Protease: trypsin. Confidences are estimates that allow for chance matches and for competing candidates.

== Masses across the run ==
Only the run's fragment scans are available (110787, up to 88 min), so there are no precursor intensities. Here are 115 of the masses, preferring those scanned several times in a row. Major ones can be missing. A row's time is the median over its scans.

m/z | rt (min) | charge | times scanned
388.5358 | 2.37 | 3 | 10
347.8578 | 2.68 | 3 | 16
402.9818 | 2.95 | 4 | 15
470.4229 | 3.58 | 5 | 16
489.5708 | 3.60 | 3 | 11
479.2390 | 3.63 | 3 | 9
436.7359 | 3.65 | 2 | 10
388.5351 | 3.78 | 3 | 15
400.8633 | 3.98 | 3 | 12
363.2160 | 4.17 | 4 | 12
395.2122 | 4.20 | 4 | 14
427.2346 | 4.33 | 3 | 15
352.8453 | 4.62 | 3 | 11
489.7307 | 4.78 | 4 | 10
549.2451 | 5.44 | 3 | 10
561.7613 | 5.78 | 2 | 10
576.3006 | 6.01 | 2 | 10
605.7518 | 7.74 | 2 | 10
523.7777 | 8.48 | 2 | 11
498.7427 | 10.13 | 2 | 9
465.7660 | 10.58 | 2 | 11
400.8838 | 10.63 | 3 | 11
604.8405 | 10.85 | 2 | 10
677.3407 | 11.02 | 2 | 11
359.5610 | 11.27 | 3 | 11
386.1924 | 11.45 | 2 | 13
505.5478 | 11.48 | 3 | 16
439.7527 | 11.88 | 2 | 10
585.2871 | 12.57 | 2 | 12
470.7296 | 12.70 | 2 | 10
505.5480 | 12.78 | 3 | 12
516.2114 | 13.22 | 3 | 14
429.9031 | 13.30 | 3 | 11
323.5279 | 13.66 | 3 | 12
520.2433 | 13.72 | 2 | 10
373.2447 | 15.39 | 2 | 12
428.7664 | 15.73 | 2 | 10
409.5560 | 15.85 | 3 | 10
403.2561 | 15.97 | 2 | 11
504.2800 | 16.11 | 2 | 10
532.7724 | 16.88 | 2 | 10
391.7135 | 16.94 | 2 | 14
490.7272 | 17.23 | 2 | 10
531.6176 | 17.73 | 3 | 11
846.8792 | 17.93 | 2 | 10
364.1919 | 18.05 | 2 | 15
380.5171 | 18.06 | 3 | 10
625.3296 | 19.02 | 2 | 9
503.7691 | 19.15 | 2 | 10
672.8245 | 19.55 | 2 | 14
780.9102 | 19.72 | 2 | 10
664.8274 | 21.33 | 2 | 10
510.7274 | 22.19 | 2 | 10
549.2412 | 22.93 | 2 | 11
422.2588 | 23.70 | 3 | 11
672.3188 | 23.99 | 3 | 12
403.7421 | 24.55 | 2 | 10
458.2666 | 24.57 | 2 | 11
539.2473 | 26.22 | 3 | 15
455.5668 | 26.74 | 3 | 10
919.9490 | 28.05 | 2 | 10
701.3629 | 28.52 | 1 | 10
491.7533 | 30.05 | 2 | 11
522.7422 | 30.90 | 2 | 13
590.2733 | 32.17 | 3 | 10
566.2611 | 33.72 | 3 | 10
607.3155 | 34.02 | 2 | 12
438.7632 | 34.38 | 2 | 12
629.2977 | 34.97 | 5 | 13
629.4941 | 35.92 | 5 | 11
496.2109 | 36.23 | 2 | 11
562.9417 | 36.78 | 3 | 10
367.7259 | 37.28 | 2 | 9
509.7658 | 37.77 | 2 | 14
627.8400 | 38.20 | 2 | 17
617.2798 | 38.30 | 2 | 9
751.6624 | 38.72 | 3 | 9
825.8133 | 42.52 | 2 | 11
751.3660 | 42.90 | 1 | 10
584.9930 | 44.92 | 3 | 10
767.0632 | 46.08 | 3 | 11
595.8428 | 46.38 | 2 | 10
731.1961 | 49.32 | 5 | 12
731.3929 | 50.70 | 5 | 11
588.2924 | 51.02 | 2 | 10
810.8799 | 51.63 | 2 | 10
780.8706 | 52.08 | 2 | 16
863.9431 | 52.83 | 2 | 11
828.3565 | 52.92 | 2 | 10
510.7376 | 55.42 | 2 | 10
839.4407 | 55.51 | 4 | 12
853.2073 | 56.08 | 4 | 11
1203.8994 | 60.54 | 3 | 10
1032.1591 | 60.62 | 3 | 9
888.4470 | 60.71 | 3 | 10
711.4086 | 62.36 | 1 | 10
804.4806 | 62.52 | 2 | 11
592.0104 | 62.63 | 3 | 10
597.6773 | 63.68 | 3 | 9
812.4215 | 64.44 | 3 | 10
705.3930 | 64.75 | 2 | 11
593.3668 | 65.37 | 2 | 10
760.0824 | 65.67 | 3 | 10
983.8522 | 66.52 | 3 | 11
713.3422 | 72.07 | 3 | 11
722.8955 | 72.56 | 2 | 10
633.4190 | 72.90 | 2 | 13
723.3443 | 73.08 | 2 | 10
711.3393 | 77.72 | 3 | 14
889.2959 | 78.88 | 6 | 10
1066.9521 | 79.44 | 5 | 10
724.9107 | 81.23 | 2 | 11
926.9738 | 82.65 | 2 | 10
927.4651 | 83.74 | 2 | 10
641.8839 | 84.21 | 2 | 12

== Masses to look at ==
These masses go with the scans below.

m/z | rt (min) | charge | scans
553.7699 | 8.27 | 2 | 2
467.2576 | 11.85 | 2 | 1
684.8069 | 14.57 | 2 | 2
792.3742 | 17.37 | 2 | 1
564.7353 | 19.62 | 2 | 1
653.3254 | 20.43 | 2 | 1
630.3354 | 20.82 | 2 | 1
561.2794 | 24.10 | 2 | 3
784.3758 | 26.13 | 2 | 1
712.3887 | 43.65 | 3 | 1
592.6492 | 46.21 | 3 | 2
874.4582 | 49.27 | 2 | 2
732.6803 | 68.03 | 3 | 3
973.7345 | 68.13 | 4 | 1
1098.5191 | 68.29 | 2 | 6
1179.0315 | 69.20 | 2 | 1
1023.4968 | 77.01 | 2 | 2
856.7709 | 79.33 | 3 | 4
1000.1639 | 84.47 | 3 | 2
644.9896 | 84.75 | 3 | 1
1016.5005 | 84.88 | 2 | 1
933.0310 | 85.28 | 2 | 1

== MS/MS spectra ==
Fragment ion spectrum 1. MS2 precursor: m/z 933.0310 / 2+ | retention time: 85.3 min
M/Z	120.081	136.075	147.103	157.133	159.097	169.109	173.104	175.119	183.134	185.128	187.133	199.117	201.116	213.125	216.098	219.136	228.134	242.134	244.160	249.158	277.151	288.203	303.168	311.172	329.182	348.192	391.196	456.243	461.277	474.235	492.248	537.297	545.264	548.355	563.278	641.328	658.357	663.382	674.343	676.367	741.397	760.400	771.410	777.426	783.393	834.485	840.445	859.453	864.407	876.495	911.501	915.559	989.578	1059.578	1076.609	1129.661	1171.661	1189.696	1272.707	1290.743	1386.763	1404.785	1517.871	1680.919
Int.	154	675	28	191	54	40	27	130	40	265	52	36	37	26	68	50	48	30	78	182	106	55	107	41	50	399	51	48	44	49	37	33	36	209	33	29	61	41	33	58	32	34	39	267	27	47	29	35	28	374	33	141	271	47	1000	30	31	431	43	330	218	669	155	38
Sequences that fit:
1) AIYINTLSLVNDFIIR - high, 99%
Matched peaks: 1076.61 (y9), 136.08 (imm. Y), 1404.79 (y12), 1189.70 (y10), 348.19 (b3), 1290.74 (y11), 777.43 (y6), 185.13 (b2), 1386.76 (y12-H2O), 548.36 (y4), 157.13 (a2), 1517.87 (y13), 120.08 (imm. F), 175.12 (y1), 216.10 (internal NT), 658.36 (b6-H2O), 676.37 (b6), 288.20 (y2), 391.20 (internal YIN), 329.18 (internal INT), 228.13 (internal IN), 1059.58 (y9-NH3), 461.28 (b4), 663.38 (y5), 311.17 (internal INT-H2O), 1680.92 (y14), 492.25 (internal YINT), 859.45 (b8-NH3), 760.40 (y6-NH3)

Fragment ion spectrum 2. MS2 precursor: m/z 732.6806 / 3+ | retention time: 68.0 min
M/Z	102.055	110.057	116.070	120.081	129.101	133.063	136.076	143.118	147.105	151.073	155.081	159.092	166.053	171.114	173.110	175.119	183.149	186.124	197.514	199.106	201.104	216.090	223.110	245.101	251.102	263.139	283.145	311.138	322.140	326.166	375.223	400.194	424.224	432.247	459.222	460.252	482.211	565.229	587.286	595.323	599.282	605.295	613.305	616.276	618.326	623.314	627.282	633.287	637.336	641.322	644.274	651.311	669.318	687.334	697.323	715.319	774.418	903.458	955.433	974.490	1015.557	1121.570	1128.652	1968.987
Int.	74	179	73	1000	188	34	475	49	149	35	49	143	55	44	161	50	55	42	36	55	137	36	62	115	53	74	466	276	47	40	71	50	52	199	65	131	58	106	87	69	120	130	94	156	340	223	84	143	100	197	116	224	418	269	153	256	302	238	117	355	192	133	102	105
Sequences that fit:
1) FYISYADNTFAEGVWGIDK - high, 99%
Matched peaks: 120.08 (imm. F), 136.08 (imm. Y), 283.15 (a2), 974.49 (y9), 618.33 (y5), 774.42 (y7), 311.14 (b2), 903.46 (y8), 432.25 (y4), 129.10 (y1-H2O), 159.09 (imm. W), 1121.57 (y10), 102.06 (imm. E), 375.22 (y3), 223.11 (internal SY-CO), 251.10 (internal SY), 424.22 (b3), 143.12 (internal GI-CO), 322.14 (internal SYA), 171.11 (internal GI)

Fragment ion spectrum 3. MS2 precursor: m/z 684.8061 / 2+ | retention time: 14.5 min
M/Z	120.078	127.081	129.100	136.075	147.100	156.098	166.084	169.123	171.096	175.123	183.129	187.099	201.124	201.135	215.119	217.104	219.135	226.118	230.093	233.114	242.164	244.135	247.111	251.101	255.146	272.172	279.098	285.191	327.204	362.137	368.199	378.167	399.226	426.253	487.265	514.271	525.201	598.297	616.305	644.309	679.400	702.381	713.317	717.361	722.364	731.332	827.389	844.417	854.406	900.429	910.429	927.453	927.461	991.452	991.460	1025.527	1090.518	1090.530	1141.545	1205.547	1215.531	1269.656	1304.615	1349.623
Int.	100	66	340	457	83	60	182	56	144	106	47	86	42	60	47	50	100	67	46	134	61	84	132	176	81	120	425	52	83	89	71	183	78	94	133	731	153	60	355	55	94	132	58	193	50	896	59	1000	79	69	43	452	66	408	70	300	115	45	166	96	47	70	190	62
Sequences that fit:
1) YDVM(+15.99)IDEQSPR - high, 99%
Matched peaks: 844.42 (y7), 731.33 (y6), 136.08 (imm. Y), 927.45 (y8-CH4SO), 279.10 (b2), 991.45 (y8), 616.31 (y5), 378.17 (b3), 251.10 (a2), 1141.55 (y10-CH4SO), 525.20 (b4), 487.27 (y4), 247.11 (internal VM(+15.99)), 272.17 (y2), 1090.52 (y9), 1205.55 (y10), 362.14 (internal DVM(+15.99)), 255.15 (y2-NH3), 598.30 (y5-H2O), 827.39 (y7-NH3), 713.32 (y6-H2O)

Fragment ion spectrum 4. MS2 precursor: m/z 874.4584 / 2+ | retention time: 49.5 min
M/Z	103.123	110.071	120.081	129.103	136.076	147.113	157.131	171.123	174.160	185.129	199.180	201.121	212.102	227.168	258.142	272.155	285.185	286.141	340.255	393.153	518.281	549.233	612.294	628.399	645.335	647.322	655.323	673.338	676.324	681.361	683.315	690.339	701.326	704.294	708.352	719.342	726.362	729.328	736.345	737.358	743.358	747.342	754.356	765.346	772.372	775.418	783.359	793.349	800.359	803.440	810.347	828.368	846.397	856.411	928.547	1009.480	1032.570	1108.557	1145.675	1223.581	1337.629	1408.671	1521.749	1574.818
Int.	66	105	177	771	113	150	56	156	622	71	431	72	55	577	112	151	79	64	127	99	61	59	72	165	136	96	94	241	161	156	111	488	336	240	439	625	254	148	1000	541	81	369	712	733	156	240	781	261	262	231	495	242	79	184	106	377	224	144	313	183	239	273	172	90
Sequences that fit:
1) IILANDVTNFEEIEK - high, 99%
Matched peaks: 129.10 (y1-H2O), 199.18 (a2), 1009.48 (y8), 1408.67 (y12), 1337.63 (y11), 1223.58 (y10), 120.08 (imm. F), 1521.75 (y13), 147.11 (y1), 1108.56 (y9), 340.26 (b3), 258.14 (y2-H2O), 647.32 (y5), 612.29 (y10++), 518.28 (y4)

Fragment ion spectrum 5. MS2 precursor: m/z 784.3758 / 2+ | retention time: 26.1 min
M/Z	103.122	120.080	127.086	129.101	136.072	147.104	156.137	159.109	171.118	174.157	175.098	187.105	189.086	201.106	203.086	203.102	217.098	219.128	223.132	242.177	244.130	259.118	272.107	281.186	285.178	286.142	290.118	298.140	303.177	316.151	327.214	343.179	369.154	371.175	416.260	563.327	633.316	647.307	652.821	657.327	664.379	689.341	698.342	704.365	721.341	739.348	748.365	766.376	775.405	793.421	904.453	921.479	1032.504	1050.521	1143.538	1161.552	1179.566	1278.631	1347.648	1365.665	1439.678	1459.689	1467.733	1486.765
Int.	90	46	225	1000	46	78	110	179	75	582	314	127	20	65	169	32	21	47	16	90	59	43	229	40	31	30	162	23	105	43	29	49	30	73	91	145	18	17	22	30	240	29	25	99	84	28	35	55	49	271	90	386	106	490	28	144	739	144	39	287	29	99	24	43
Sequences that fit:
1) AMSVEEQETFIQR - high, 99%
Matched peaks: 1179.57 (y9), 1050.52 (y8), 921.48 (y7), 1365.67 (y11), 793.42 (y6), 664.38 (y5), 272.11 (b3-H2O), 203.09 (b2), 290.12 (b3), 563.33 (y4), 1161.55 (y9-H2O), 1278.63 (y10), 1032.50 (y8-H2O), 303.18 (y2), 416.26 (y3), 904.45 (y7-NH3), 371.18 (b4-H2O), 775.41 (y6-H2O), 120.08 (imm. F), 316.15 (internal SVE), 1347.65 (y11-H2O), 298.14 (internal SVE-H2O)

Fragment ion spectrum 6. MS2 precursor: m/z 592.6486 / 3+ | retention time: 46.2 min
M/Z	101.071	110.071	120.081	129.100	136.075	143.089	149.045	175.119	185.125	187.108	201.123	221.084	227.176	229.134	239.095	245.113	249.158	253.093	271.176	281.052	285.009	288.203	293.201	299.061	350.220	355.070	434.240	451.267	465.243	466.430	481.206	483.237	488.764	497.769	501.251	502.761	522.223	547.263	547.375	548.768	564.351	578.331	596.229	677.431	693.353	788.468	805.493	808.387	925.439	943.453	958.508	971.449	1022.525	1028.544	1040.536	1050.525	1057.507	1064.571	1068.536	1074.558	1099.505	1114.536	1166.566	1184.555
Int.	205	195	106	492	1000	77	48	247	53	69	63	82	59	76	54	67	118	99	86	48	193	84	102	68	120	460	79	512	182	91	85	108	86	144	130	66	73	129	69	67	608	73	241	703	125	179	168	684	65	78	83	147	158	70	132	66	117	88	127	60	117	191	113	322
Sequences that fit:
1) IVHDLDDYQLIYIR - high, 99%
Matched peaks: 136.08 (imm. Y), 677.43 (y5), 808.39 (b7), 564.35 (y4), 451.27 (y3), 175.12 (y1), 101.07 (imm. Q), 110.07 (imm. H), 465.24 (b4), 788.47 (y6-NH3), 805.49 (y6), 971.45 (b8), 693.35 (b6), 350.22 (b3), 1099.51 (b9), 253.09 (internal HD), 271.18 (y2-NH3), 481.21 (internal HDLD), 288.20 (y2), 434.24 (y3-NH3), 943.45 (a8), 578.33 (b5), 227.18 (internal LI)

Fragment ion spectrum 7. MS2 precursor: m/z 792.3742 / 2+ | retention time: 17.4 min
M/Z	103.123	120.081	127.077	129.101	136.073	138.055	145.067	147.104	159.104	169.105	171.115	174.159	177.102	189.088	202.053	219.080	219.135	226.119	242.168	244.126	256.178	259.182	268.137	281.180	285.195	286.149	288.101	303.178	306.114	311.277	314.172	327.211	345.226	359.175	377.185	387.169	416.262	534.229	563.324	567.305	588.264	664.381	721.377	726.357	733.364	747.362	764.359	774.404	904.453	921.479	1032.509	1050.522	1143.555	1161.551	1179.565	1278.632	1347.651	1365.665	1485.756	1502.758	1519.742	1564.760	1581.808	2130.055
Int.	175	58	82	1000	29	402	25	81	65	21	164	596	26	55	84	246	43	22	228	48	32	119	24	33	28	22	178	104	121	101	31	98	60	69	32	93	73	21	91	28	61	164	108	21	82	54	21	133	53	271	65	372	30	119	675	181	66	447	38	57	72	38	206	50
Against scan 5, this peptide measures about 16.00 Da heavier. The peaks in common include scan 5's y2, y3, y5, y7, y8, y9, y10 and y11. Moved by the same mass: that scan's b2 to 219.08, b3 to 306.11.
Sequences that fit:
1) AM(+15.99)SVEEQETFIQR - high, 99%
Matched peaks: 1179.57 (y9), 1365.67 (y11), 1050.52 (y8), 921.48 (y7), 219.08 (b2), 1278.63 (y10), 288.10 (b3-H2O), 664.38 (y5), 306.11 (b3), 1161.55 (y9-H2O), 303.18 (y2), 387.17 (b4-H2O), 416.26 (y3), 1347.65 (y11-H2O), 1032.51 (y8-H2O), 120.08 (imm. F), 904.45 (y7-NH3), 286.15 (y2-NH3)

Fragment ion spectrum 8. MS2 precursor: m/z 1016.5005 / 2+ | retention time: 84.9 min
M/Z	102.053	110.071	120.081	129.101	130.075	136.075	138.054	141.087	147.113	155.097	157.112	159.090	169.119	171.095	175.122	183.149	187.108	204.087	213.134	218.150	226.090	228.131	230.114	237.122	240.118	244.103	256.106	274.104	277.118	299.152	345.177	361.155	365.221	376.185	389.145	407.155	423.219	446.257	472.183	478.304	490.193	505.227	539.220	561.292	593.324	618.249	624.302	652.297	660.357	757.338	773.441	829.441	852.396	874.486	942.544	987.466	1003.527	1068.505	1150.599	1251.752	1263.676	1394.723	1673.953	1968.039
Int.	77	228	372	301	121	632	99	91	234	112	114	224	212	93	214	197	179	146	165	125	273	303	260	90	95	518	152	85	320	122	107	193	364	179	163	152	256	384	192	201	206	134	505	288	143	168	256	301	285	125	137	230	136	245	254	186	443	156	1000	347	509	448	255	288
Sequences that fit:
1) ENYTQMIFETIVDGEIK isolated at M+2 - high, 99%
Matched peaks: 1150.60 (y10), 136.08 (imm. Y), 1263.68 (y11), 1394.72 (y12), 1003.53 (y9), 446.26 (y4), 120.08 (imm. F), 129.10 (y1-H2O), 561.29 (y5), 660.36 (y6), 874.49 (y8), 147.11 (y1), 490.19 (b4-H2O), 361.16 (internal TQM), 618.25 (b5-H2O), 389.15 (b3-H2O), 407.16 (b3), 773.44 (y7)

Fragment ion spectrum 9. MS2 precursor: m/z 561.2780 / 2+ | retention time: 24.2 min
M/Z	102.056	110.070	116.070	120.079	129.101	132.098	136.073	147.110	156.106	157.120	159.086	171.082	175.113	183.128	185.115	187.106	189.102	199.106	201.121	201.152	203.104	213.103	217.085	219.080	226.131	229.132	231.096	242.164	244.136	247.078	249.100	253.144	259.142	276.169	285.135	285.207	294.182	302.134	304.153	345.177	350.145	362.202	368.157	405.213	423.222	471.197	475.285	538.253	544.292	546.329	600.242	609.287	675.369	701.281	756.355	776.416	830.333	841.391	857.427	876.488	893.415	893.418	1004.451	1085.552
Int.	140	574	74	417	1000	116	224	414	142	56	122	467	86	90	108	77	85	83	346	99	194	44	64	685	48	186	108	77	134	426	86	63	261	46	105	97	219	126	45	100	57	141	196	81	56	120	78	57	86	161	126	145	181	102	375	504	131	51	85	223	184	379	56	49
Sequences that fit:
1) DMVTEAIQSK - high, 99%
Matched peaks: 219.08 (a2), 776.42 (y7), 247.08 (b2), 675.37 (y6), 546.33 (y5), 362.20 (y3), 102.06 (imm. E), 345.18 (y3-NH3), 475.29 (y4)

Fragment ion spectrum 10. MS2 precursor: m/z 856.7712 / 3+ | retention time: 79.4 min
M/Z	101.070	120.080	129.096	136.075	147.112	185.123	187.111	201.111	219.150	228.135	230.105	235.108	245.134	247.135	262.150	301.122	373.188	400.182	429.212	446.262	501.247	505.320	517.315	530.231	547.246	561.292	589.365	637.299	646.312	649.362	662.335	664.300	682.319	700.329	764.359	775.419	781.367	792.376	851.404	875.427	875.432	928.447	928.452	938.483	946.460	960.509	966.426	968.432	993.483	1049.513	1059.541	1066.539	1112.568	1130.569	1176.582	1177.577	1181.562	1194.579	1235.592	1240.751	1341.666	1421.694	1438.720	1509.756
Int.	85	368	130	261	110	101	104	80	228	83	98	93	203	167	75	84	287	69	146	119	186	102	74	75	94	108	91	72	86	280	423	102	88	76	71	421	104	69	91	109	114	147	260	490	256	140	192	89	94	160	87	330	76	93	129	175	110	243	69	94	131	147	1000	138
Sequences that fit:
1) FVANDVQTALAPFQQYITDAEVK - high, 99%
Matched peaks: 1438.72 (y12), 938.48 (y8), 662.34 (y6), 775.42 (y7), 120.08 (imm. F), 1066.54 (y9), 373.19 (internal PFQ), 136.08 (imm. Y), 928.45 (b9-H2O), 946.46 (b9), 1194.58 (y10), 219.15 (a2), 501.25 (internal PFQQ), 1177.58 (y10-NH3), 1049.51 (y9-NH3), 1421.69 (y12-NH3), 1509.76 (y13), 1341.67 (y11), 1176.58 (y10-H2O), 446.26 (y4), 147.11 (y1), 875.43 (b8), 561.29 (y5), 547.25 (b5), 1130.57 (b11), 1059.54 (b10), 646.31 (b6), 101.07 (imm. Q), 228.14 (internal VQ), 1112.57 (b11-H2O), 530.23 (b5-NH3), 400.18 (internal VAND)

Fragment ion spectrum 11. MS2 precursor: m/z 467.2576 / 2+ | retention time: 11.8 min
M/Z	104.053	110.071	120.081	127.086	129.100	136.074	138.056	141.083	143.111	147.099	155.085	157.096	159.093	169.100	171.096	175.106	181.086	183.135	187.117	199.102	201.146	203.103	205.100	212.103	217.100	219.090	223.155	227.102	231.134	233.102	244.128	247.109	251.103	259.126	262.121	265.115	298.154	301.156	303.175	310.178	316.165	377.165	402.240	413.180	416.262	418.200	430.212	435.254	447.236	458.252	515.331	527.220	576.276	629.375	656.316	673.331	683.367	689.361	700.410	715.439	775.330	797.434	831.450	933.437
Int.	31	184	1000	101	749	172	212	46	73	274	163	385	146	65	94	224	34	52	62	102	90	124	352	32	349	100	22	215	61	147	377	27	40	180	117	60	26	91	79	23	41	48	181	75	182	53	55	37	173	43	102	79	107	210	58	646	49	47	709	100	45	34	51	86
Sequences that fit:
1) TMANVIGAR isolated at M+1 - fairly high, 90%
Matched peaks: 700.41 (y7), 205.10 (a2), 629.38 (y6), 416.26 (y4), 515.33 (y5), 303.18 (y3), 831.45 (y8), 104.05 (imm. M)

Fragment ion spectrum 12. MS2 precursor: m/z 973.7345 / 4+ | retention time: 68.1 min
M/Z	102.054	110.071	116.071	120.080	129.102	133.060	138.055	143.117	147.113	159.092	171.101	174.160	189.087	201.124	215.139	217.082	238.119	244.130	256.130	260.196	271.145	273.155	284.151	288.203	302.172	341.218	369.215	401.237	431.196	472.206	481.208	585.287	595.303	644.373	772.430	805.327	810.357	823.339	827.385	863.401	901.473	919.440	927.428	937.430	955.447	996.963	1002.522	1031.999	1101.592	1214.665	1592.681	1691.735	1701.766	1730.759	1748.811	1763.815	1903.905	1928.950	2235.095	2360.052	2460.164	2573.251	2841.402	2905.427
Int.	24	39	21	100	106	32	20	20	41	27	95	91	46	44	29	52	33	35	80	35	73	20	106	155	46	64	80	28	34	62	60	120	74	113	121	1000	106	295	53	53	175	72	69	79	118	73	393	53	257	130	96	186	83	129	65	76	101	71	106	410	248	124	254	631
Sequences that fit:
1) TDPTGISTIVPM(+15.99)ASHVDQTEHDLDVLVTEQGLADLR isolated at M+2 - low, 50%
2) TDPTGISTIVP(+15.99)MASHVDQTEHDLDVLVTEQGLADLR isolated at M+2 - very low, 30%
Matched peaks (top candidate): 1002.52 (y9), 1101.59 (y10), 2841.40 (y26-CH4SO), 901.47 (y8), 288.20 (y2), 1214.67 (y11), 2573.25 (y23-NH3), 772.43 (y7), 585.29 (b6), 644.37 (y6), 369.22 (internal PTGI), 256.13 (internal PTG), 472.21 (b5), 481.21 (internal HDLD), 217.08 (b2), 189.09 (a2), 302.17 (internal IST), 110.07 (imm. H), 238.12 (internal PTG-H2O), 401.24 (internal STIV), 102.05 (imm. E)

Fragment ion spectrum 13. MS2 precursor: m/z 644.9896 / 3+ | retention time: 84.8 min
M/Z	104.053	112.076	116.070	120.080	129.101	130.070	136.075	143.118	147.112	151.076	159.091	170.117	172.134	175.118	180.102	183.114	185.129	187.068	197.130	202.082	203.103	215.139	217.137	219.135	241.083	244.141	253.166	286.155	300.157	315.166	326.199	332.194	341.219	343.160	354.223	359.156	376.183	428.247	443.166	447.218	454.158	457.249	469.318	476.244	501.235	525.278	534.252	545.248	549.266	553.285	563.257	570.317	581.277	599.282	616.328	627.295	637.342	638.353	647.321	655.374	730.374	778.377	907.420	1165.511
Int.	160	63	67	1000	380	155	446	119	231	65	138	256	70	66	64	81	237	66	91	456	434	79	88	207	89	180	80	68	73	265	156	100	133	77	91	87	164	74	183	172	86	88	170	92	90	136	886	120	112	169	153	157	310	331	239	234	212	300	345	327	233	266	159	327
Sequences that fit:
1) SNILNLIEEEMLSANDK - high, 99%
Matched peaks: 534.25 (y5), 202.08 (b2), 129.10 (y1-H2O), 1165.51 (y10), 655.37 (b6), 638.35 (b6-NH3), 778.38 (y7), 315.17 (b3), 147.11 (y1), 447.22 (y4), 376.18 (y3), 104.05 (imm. M), 907.42 (y8), 341.22 (internal NIL), 359.16 (y3-NH3), 428.25 (b4)

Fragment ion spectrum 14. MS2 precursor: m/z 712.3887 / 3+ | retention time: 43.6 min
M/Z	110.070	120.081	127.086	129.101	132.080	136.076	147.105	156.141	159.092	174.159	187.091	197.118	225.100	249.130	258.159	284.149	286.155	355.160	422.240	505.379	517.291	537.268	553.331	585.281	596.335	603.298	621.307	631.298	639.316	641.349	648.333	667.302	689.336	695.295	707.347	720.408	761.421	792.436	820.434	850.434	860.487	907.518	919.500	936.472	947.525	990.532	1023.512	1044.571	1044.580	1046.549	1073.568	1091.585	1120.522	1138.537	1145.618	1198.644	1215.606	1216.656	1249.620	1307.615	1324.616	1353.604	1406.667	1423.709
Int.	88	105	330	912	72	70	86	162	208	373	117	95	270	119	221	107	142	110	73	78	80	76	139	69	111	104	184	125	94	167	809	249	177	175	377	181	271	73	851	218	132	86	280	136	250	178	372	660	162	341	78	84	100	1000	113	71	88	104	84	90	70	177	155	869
Sequences that fit:
1) SHPLGSQLVATPSVLPEQFK - high, 99%
Matched peaks: 129.10 (y1-H2O), 820.43 (b8), 648.33 (y5), 1044.57 (y9), 707.35 (b7), 919.50 (b9), 761.42 (y6), 225.10 (b2), 947.53 (y8), 990.53 (b10), 689.34 (b7-H2O), 860.49 (y7), 1145.62 (y10), 355.16 (internal PEQ), 120.08 (imm. F), 1216.66 (y11), 110.07 (imm. H), 1091.59 (b11), 1073.57 (b11-H2O), 422.24 (y3), 792.44 (a8), 1198.64 (y11-H2O)

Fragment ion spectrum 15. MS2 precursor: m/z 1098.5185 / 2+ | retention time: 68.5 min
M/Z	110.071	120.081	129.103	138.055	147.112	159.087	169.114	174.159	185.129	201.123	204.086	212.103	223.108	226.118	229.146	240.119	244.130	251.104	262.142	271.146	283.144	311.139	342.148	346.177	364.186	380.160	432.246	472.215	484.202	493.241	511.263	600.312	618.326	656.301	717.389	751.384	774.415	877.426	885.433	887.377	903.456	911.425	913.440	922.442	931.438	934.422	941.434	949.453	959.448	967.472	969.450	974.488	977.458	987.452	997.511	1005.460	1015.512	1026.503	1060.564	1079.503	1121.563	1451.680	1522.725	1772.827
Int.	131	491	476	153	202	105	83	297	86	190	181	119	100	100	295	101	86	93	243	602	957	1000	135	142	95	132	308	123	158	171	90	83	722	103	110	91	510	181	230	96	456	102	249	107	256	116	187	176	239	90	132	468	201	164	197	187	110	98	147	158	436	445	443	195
The same neutral mass as scan 2, in a different charge state and at about the same time. The peaks in common include scan 2's b2, y4, y5, y7, y8, y9 and y10.
Sequences that fit:
1) FYISYADNTFAEGVWGIDK - high, 99%
Matched peaks: 311.14 (b2), 283.14 (a2), 618.33 (y5), 774.42 (y7), 120.08 (imm. F), 129.10 (y1-H2O), 974.49 (y9), 903.46 (y8), 1451.68 (y13), 1522.73 (y14), 1121.56 (y10), 432.25 (y4), 262.14 (y2), 885.43 (y8-H2O), 147.11 (y1), 1772.83 (y16), 201.12 (internal IS), 493.24 (b4-H2O), 346.18 (internal YIS-H2O), 717.39 (y6), 656.30 (b5-H2O), 223.11 (internal SY-CO), 364.19 (internal YIS), 251.10 (internal SY), 511.26 (b4), 244.13 (y2-H2O), 600.31 (y5-H2O)

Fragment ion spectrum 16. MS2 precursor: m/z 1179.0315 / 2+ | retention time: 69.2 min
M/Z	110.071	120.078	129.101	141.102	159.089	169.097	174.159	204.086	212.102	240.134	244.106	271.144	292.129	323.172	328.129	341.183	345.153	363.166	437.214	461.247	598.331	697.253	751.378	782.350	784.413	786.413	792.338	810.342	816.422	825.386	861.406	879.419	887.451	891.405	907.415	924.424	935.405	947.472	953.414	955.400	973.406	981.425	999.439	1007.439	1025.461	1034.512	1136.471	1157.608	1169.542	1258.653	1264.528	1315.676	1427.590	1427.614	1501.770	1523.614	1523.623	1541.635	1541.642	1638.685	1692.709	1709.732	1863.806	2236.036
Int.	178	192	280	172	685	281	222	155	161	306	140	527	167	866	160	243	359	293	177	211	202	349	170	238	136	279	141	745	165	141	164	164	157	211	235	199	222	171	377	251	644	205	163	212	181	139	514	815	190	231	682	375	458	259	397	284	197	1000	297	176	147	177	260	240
Sequences that fit:
1) EEDWHLYYQYNPAATIWGT - high, 99%
Matched peaks: 1541.64 (b11), 810.34 (b6), 159.09 (imm. W), 1264.53 (b9), 973.41 (b7), 1136.47 (b8), 1427.59 (b10), 345.15 (y3-H2O), 697.25 (b5), 240.13 (internal PAA), 363.17 (y3), 1863.81 (b15-H2O), 955.40 (b7-H2O), 341.18 (internal PAAT), 782.35 (a6), 1523.62 (b11-H2O), 110.07 (imm. H), 1709.73 (b13), 1638.69 (b12), 816.42 (y8), 1692.71 (b13-NH3), 792.34 (b6-H2O)

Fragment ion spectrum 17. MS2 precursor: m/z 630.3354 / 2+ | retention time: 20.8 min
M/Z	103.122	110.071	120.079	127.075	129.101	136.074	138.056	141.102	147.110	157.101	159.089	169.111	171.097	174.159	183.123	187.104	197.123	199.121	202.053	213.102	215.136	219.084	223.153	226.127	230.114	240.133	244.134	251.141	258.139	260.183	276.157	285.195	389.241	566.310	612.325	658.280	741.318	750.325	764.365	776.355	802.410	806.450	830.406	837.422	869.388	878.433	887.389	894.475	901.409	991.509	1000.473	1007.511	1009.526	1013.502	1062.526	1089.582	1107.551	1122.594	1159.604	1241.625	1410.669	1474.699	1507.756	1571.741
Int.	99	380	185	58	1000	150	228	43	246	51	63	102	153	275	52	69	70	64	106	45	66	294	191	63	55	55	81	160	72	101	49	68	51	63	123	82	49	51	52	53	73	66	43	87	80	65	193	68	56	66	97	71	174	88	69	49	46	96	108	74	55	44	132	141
Sequences that fit:
1) HLDYETQILK - fairly high, 90%
Matched peaks: 129.10 (y1-H2O), 110.07 (imm. H), 887.39 (b7), 223.15 (a2), 1009.53 (y8), 136.07 (imm. Y), 1000.47 (b8), 1122.59 (y9), 658.28 (b5), 869.39 (b7-H2O), 991.51 (y8-H2O), 741.32 (b6-H2O)

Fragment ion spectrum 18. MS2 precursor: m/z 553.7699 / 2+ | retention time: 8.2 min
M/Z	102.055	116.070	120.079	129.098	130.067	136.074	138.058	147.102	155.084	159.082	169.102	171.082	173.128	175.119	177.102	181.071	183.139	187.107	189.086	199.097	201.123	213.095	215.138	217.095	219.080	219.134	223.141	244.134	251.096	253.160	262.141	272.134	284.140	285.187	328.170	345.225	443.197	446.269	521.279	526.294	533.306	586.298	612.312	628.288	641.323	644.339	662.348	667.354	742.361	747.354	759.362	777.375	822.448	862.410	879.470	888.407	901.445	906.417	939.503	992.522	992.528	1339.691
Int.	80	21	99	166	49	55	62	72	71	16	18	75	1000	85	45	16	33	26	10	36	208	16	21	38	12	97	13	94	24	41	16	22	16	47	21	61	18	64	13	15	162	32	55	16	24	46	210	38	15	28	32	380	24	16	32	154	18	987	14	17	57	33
Sequences that fit:
1) SIEDESTGLR - high, 99%
Matched peaks: 173.13 (a2), 906.42 (y8), 777.38 (y7), 662.35 (y6), 201.12 (b2), 533.31 (y5), 888.41 (y8-H2O), 175.12 (y1), 102.06 (imm. E), 446.27 (y4), 345.23 (y3), 644.34 (y6-H2O), 759.36 (y7-H2O), 189.09 (internal ST)

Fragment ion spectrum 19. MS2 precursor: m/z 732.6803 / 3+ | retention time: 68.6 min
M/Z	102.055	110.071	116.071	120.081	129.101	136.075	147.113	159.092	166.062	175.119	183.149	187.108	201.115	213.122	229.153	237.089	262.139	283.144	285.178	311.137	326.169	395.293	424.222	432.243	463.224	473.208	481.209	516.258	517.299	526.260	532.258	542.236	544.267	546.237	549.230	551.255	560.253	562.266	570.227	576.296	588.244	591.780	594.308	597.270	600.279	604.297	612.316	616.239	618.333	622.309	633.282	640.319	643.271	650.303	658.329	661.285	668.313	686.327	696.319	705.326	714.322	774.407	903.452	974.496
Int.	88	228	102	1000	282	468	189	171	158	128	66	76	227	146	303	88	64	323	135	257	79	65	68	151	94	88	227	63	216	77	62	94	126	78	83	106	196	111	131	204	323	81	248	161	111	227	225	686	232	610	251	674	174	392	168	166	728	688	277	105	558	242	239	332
The same precursor as scan 2. Shared peaks include that scan's b2, b3, y4, y7, y8 and y9.
Sequences that fit:
1) FYISYADNTFAEGVWGIDK - high, 99%
Matched peaks: 120.08 (imm. F), 136.08 (imm. Y), 974.50 (y9), 283.14 (a2), 129.10 (y1-H2O), 311.14 (b2), 774.41 (y7), 903.45 (y8), 147.11 (y1), 159.09 (imm. W), 432.24 (y4), 102.06 (imm. E), 424.22 (b3), 262.14 (y2)

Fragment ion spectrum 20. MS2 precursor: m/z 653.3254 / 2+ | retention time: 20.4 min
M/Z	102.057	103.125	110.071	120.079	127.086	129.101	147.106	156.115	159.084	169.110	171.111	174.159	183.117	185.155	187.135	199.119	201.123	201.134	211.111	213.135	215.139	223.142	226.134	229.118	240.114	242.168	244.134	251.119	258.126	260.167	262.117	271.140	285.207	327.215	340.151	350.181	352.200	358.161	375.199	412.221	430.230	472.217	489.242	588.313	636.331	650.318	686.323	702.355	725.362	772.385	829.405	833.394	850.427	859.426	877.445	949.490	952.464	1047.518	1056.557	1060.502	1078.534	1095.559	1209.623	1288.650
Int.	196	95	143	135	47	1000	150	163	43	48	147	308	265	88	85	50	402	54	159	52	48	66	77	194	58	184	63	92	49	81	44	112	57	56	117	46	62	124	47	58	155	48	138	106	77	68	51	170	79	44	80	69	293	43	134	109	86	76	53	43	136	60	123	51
Sequences that fit:
1) EVEVFNVNNNK - high, 99%
Matched peaks: 201.12 (a2), 102.06 (a1), 229.12 (b2), 702.36 (y6), 489.24 (y4), 120.08 (imm. F), 358.16 (b3), 340.15 (b3-H2O), 588.31 (y5), 472.22 (y4-NH3), 375.20 (y3), 1060.50 (y9-NH3)

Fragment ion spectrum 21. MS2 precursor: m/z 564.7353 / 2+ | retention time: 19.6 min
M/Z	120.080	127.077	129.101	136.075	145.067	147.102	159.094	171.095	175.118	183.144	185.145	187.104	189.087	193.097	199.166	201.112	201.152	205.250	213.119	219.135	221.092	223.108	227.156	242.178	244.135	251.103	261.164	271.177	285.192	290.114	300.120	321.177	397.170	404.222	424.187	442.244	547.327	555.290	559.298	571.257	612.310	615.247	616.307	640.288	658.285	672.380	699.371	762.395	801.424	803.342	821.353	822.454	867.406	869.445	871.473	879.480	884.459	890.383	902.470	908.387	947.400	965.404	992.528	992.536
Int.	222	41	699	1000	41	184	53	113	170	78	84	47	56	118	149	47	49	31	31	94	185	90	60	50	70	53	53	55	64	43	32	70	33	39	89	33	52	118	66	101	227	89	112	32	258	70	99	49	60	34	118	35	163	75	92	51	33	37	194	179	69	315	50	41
Sequences that fit:
1) YGSYSFCSSK - high, 99%
Matched peaks: 136.08 (imm. Y), 129.10 (y1-H2O), 965.40 (y9), 658.29 (y6), 120.08 (imm. F), 221.09 (b2), 908.39 (y8), 821.35 (y7), 193.10 (a2), 571.26 (y5), 223.11 (internal SY-CO), 424.19 (y4), 321.18 (y3), 947.40 (y9-H2O), 251.10 (internal SY), 290.11 (b3-H2O), 890.38 (y8-H2O), 803.34 (y7-H2O)

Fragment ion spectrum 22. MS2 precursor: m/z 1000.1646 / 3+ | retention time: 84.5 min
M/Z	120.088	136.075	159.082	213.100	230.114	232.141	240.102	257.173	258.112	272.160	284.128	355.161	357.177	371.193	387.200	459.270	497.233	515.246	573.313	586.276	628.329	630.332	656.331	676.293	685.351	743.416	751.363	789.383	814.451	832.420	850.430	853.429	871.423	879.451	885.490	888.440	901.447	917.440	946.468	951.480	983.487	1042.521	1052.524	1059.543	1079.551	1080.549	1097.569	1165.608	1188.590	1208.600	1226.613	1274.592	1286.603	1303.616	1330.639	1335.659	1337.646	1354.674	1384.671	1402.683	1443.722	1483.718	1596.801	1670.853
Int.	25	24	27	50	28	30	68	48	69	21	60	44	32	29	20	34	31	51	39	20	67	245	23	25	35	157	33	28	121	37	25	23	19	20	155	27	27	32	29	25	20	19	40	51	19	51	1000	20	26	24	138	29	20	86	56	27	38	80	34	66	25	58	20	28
Sequences that fit:
1) SAIDQLGFNLEDVLEQEPDAALGNGGLGR - high, 99%
Matched peaks: 1097.57 (y12), 630.33 (y7), 743.42 (y8), 885.49 (y10), 1226.61 (y13), 814.45 (y9), 1303.62 (b12), 1354.67 (y14), 628.33 (b6), 1402.68 (b13), 1483.72 (y15), 1059.54 (b10), 1080.55 (y12-NH3), 515.25 (b5), 355.16 (internal QEP), 573.31 (y6), 1337.65 (y14-NH3), 832.42 (b8), 685.35 (b7), 1384.67 (b13-H2O), 459.27 (y5), 357.18 (internal IDQ), 497.23 (b5-H2O), 232.14 (y2), 946.47 (b9), 371.19 (internal LEQ), 1188.59 (b11), 1208.60 (y13-H2O), 272.16 (b3), 983.49 (y11-NH3), 1596.80 (y16), 1079.55 (y12-H2O), 1042.52 (b10-NH3)

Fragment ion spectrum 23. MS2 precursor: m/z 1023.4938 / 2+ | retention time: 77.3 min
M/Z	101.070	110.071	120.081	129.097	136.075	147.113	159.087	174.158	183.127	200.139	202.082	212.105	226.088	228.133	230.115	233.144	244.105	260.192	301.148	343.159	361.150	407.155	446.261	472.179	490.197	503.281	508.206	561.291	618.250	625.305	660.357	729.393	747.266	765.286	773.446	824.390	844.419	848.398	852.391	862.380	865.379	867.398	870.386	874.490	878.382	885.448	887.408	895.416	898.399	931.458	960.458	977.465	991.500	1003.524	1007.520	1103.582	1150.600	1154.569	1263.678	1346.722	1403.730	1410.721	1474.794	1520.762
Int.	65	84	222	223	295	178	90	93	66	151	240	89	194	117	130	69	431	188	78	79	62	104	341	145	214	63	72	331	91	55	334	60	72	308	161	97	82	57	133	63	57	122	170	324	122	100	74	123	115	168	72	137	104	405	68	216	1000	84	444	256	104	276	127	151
Sequences that fit:
1) ENYTQM(+15.99)IFETIVDGEIK - high, 99%
Matched peaks: 1150.60 (y10), 1263.68 (y11), 1003.52 (y9), 446.26 (y4), 660.36 (y6), 561.29 (y5), 874.49 (y8), 765.29 (b6-H2O), 136.08 (imm. Y), 1410.72 (y12), 1346.72 (y12-CH4SO), 120.08 (imm. F), 490.20 (b4-H2O), 260.19 (y2), 147.11 (y1), 773.45 (y7), 1520.76 (y13-H2O), 230.12 (internal TQ), 878.38 (b7-H2O), 407.16 (b3), 618.25 (b5-H2O), 212.11 (internal TQ-H2O), 508.21 (b4), 101.07 (imm. Q)

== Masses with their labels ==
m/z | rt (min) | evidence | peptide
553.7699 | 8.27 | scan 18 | SIEDESTGLR
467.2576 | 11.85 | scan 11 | TMANVIGAR isolated at M+1
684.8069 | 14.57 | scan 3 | YDVM(+15.99)IDEQSPR
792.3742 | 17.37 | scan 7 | AM(+15.99)SVEEQETFIQR
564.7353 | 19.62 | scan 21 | YGSYSFCSSK
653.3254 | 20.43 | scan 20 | EVEVFNVNNNK
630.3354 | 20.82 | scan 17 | HLDYETQILK
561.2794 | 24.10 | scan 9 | DMVTEAIQSK
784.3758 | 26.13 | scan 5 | AMSVEEQETFIQR
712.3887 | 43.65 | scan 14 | SHPLGSQLVATPSVLPEQFK
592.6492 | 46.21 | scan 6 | IVHDLDDYQLIYIR
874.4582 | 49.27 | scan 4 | IILANDVTNFEEIEK
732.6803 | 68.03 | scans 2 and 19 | FYISYADNTFAEGVWGIDK
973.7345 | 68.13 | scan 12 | TDPTGISTIVPM(+15.99)ASHVDQTEHDLDVLVTEQGLADLR isolated at M+2 (site uncertain)
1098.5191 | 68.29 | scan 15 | FYISYADNTFAEGVWGIDK
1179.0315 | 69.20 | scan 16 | EEDWHLYYQYNPAATIWGT
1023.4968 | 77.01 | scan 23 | ENYTQM(+15.99)IFETIVDGEIK
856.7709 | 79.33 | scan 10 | FVANDVQTALAPFQQYITDAEVK
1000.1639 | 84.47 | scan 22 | SAIDQLGFNLEDVLEQEPDAALGNGGLGR
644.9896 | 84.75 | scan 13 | SNILNLIEEEMLSANDK
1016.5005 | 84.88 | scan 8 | ENYTQMIFETIVDGEIK isolated at M+2
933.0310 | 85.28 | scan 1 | AIYINTLSLVNDFIIR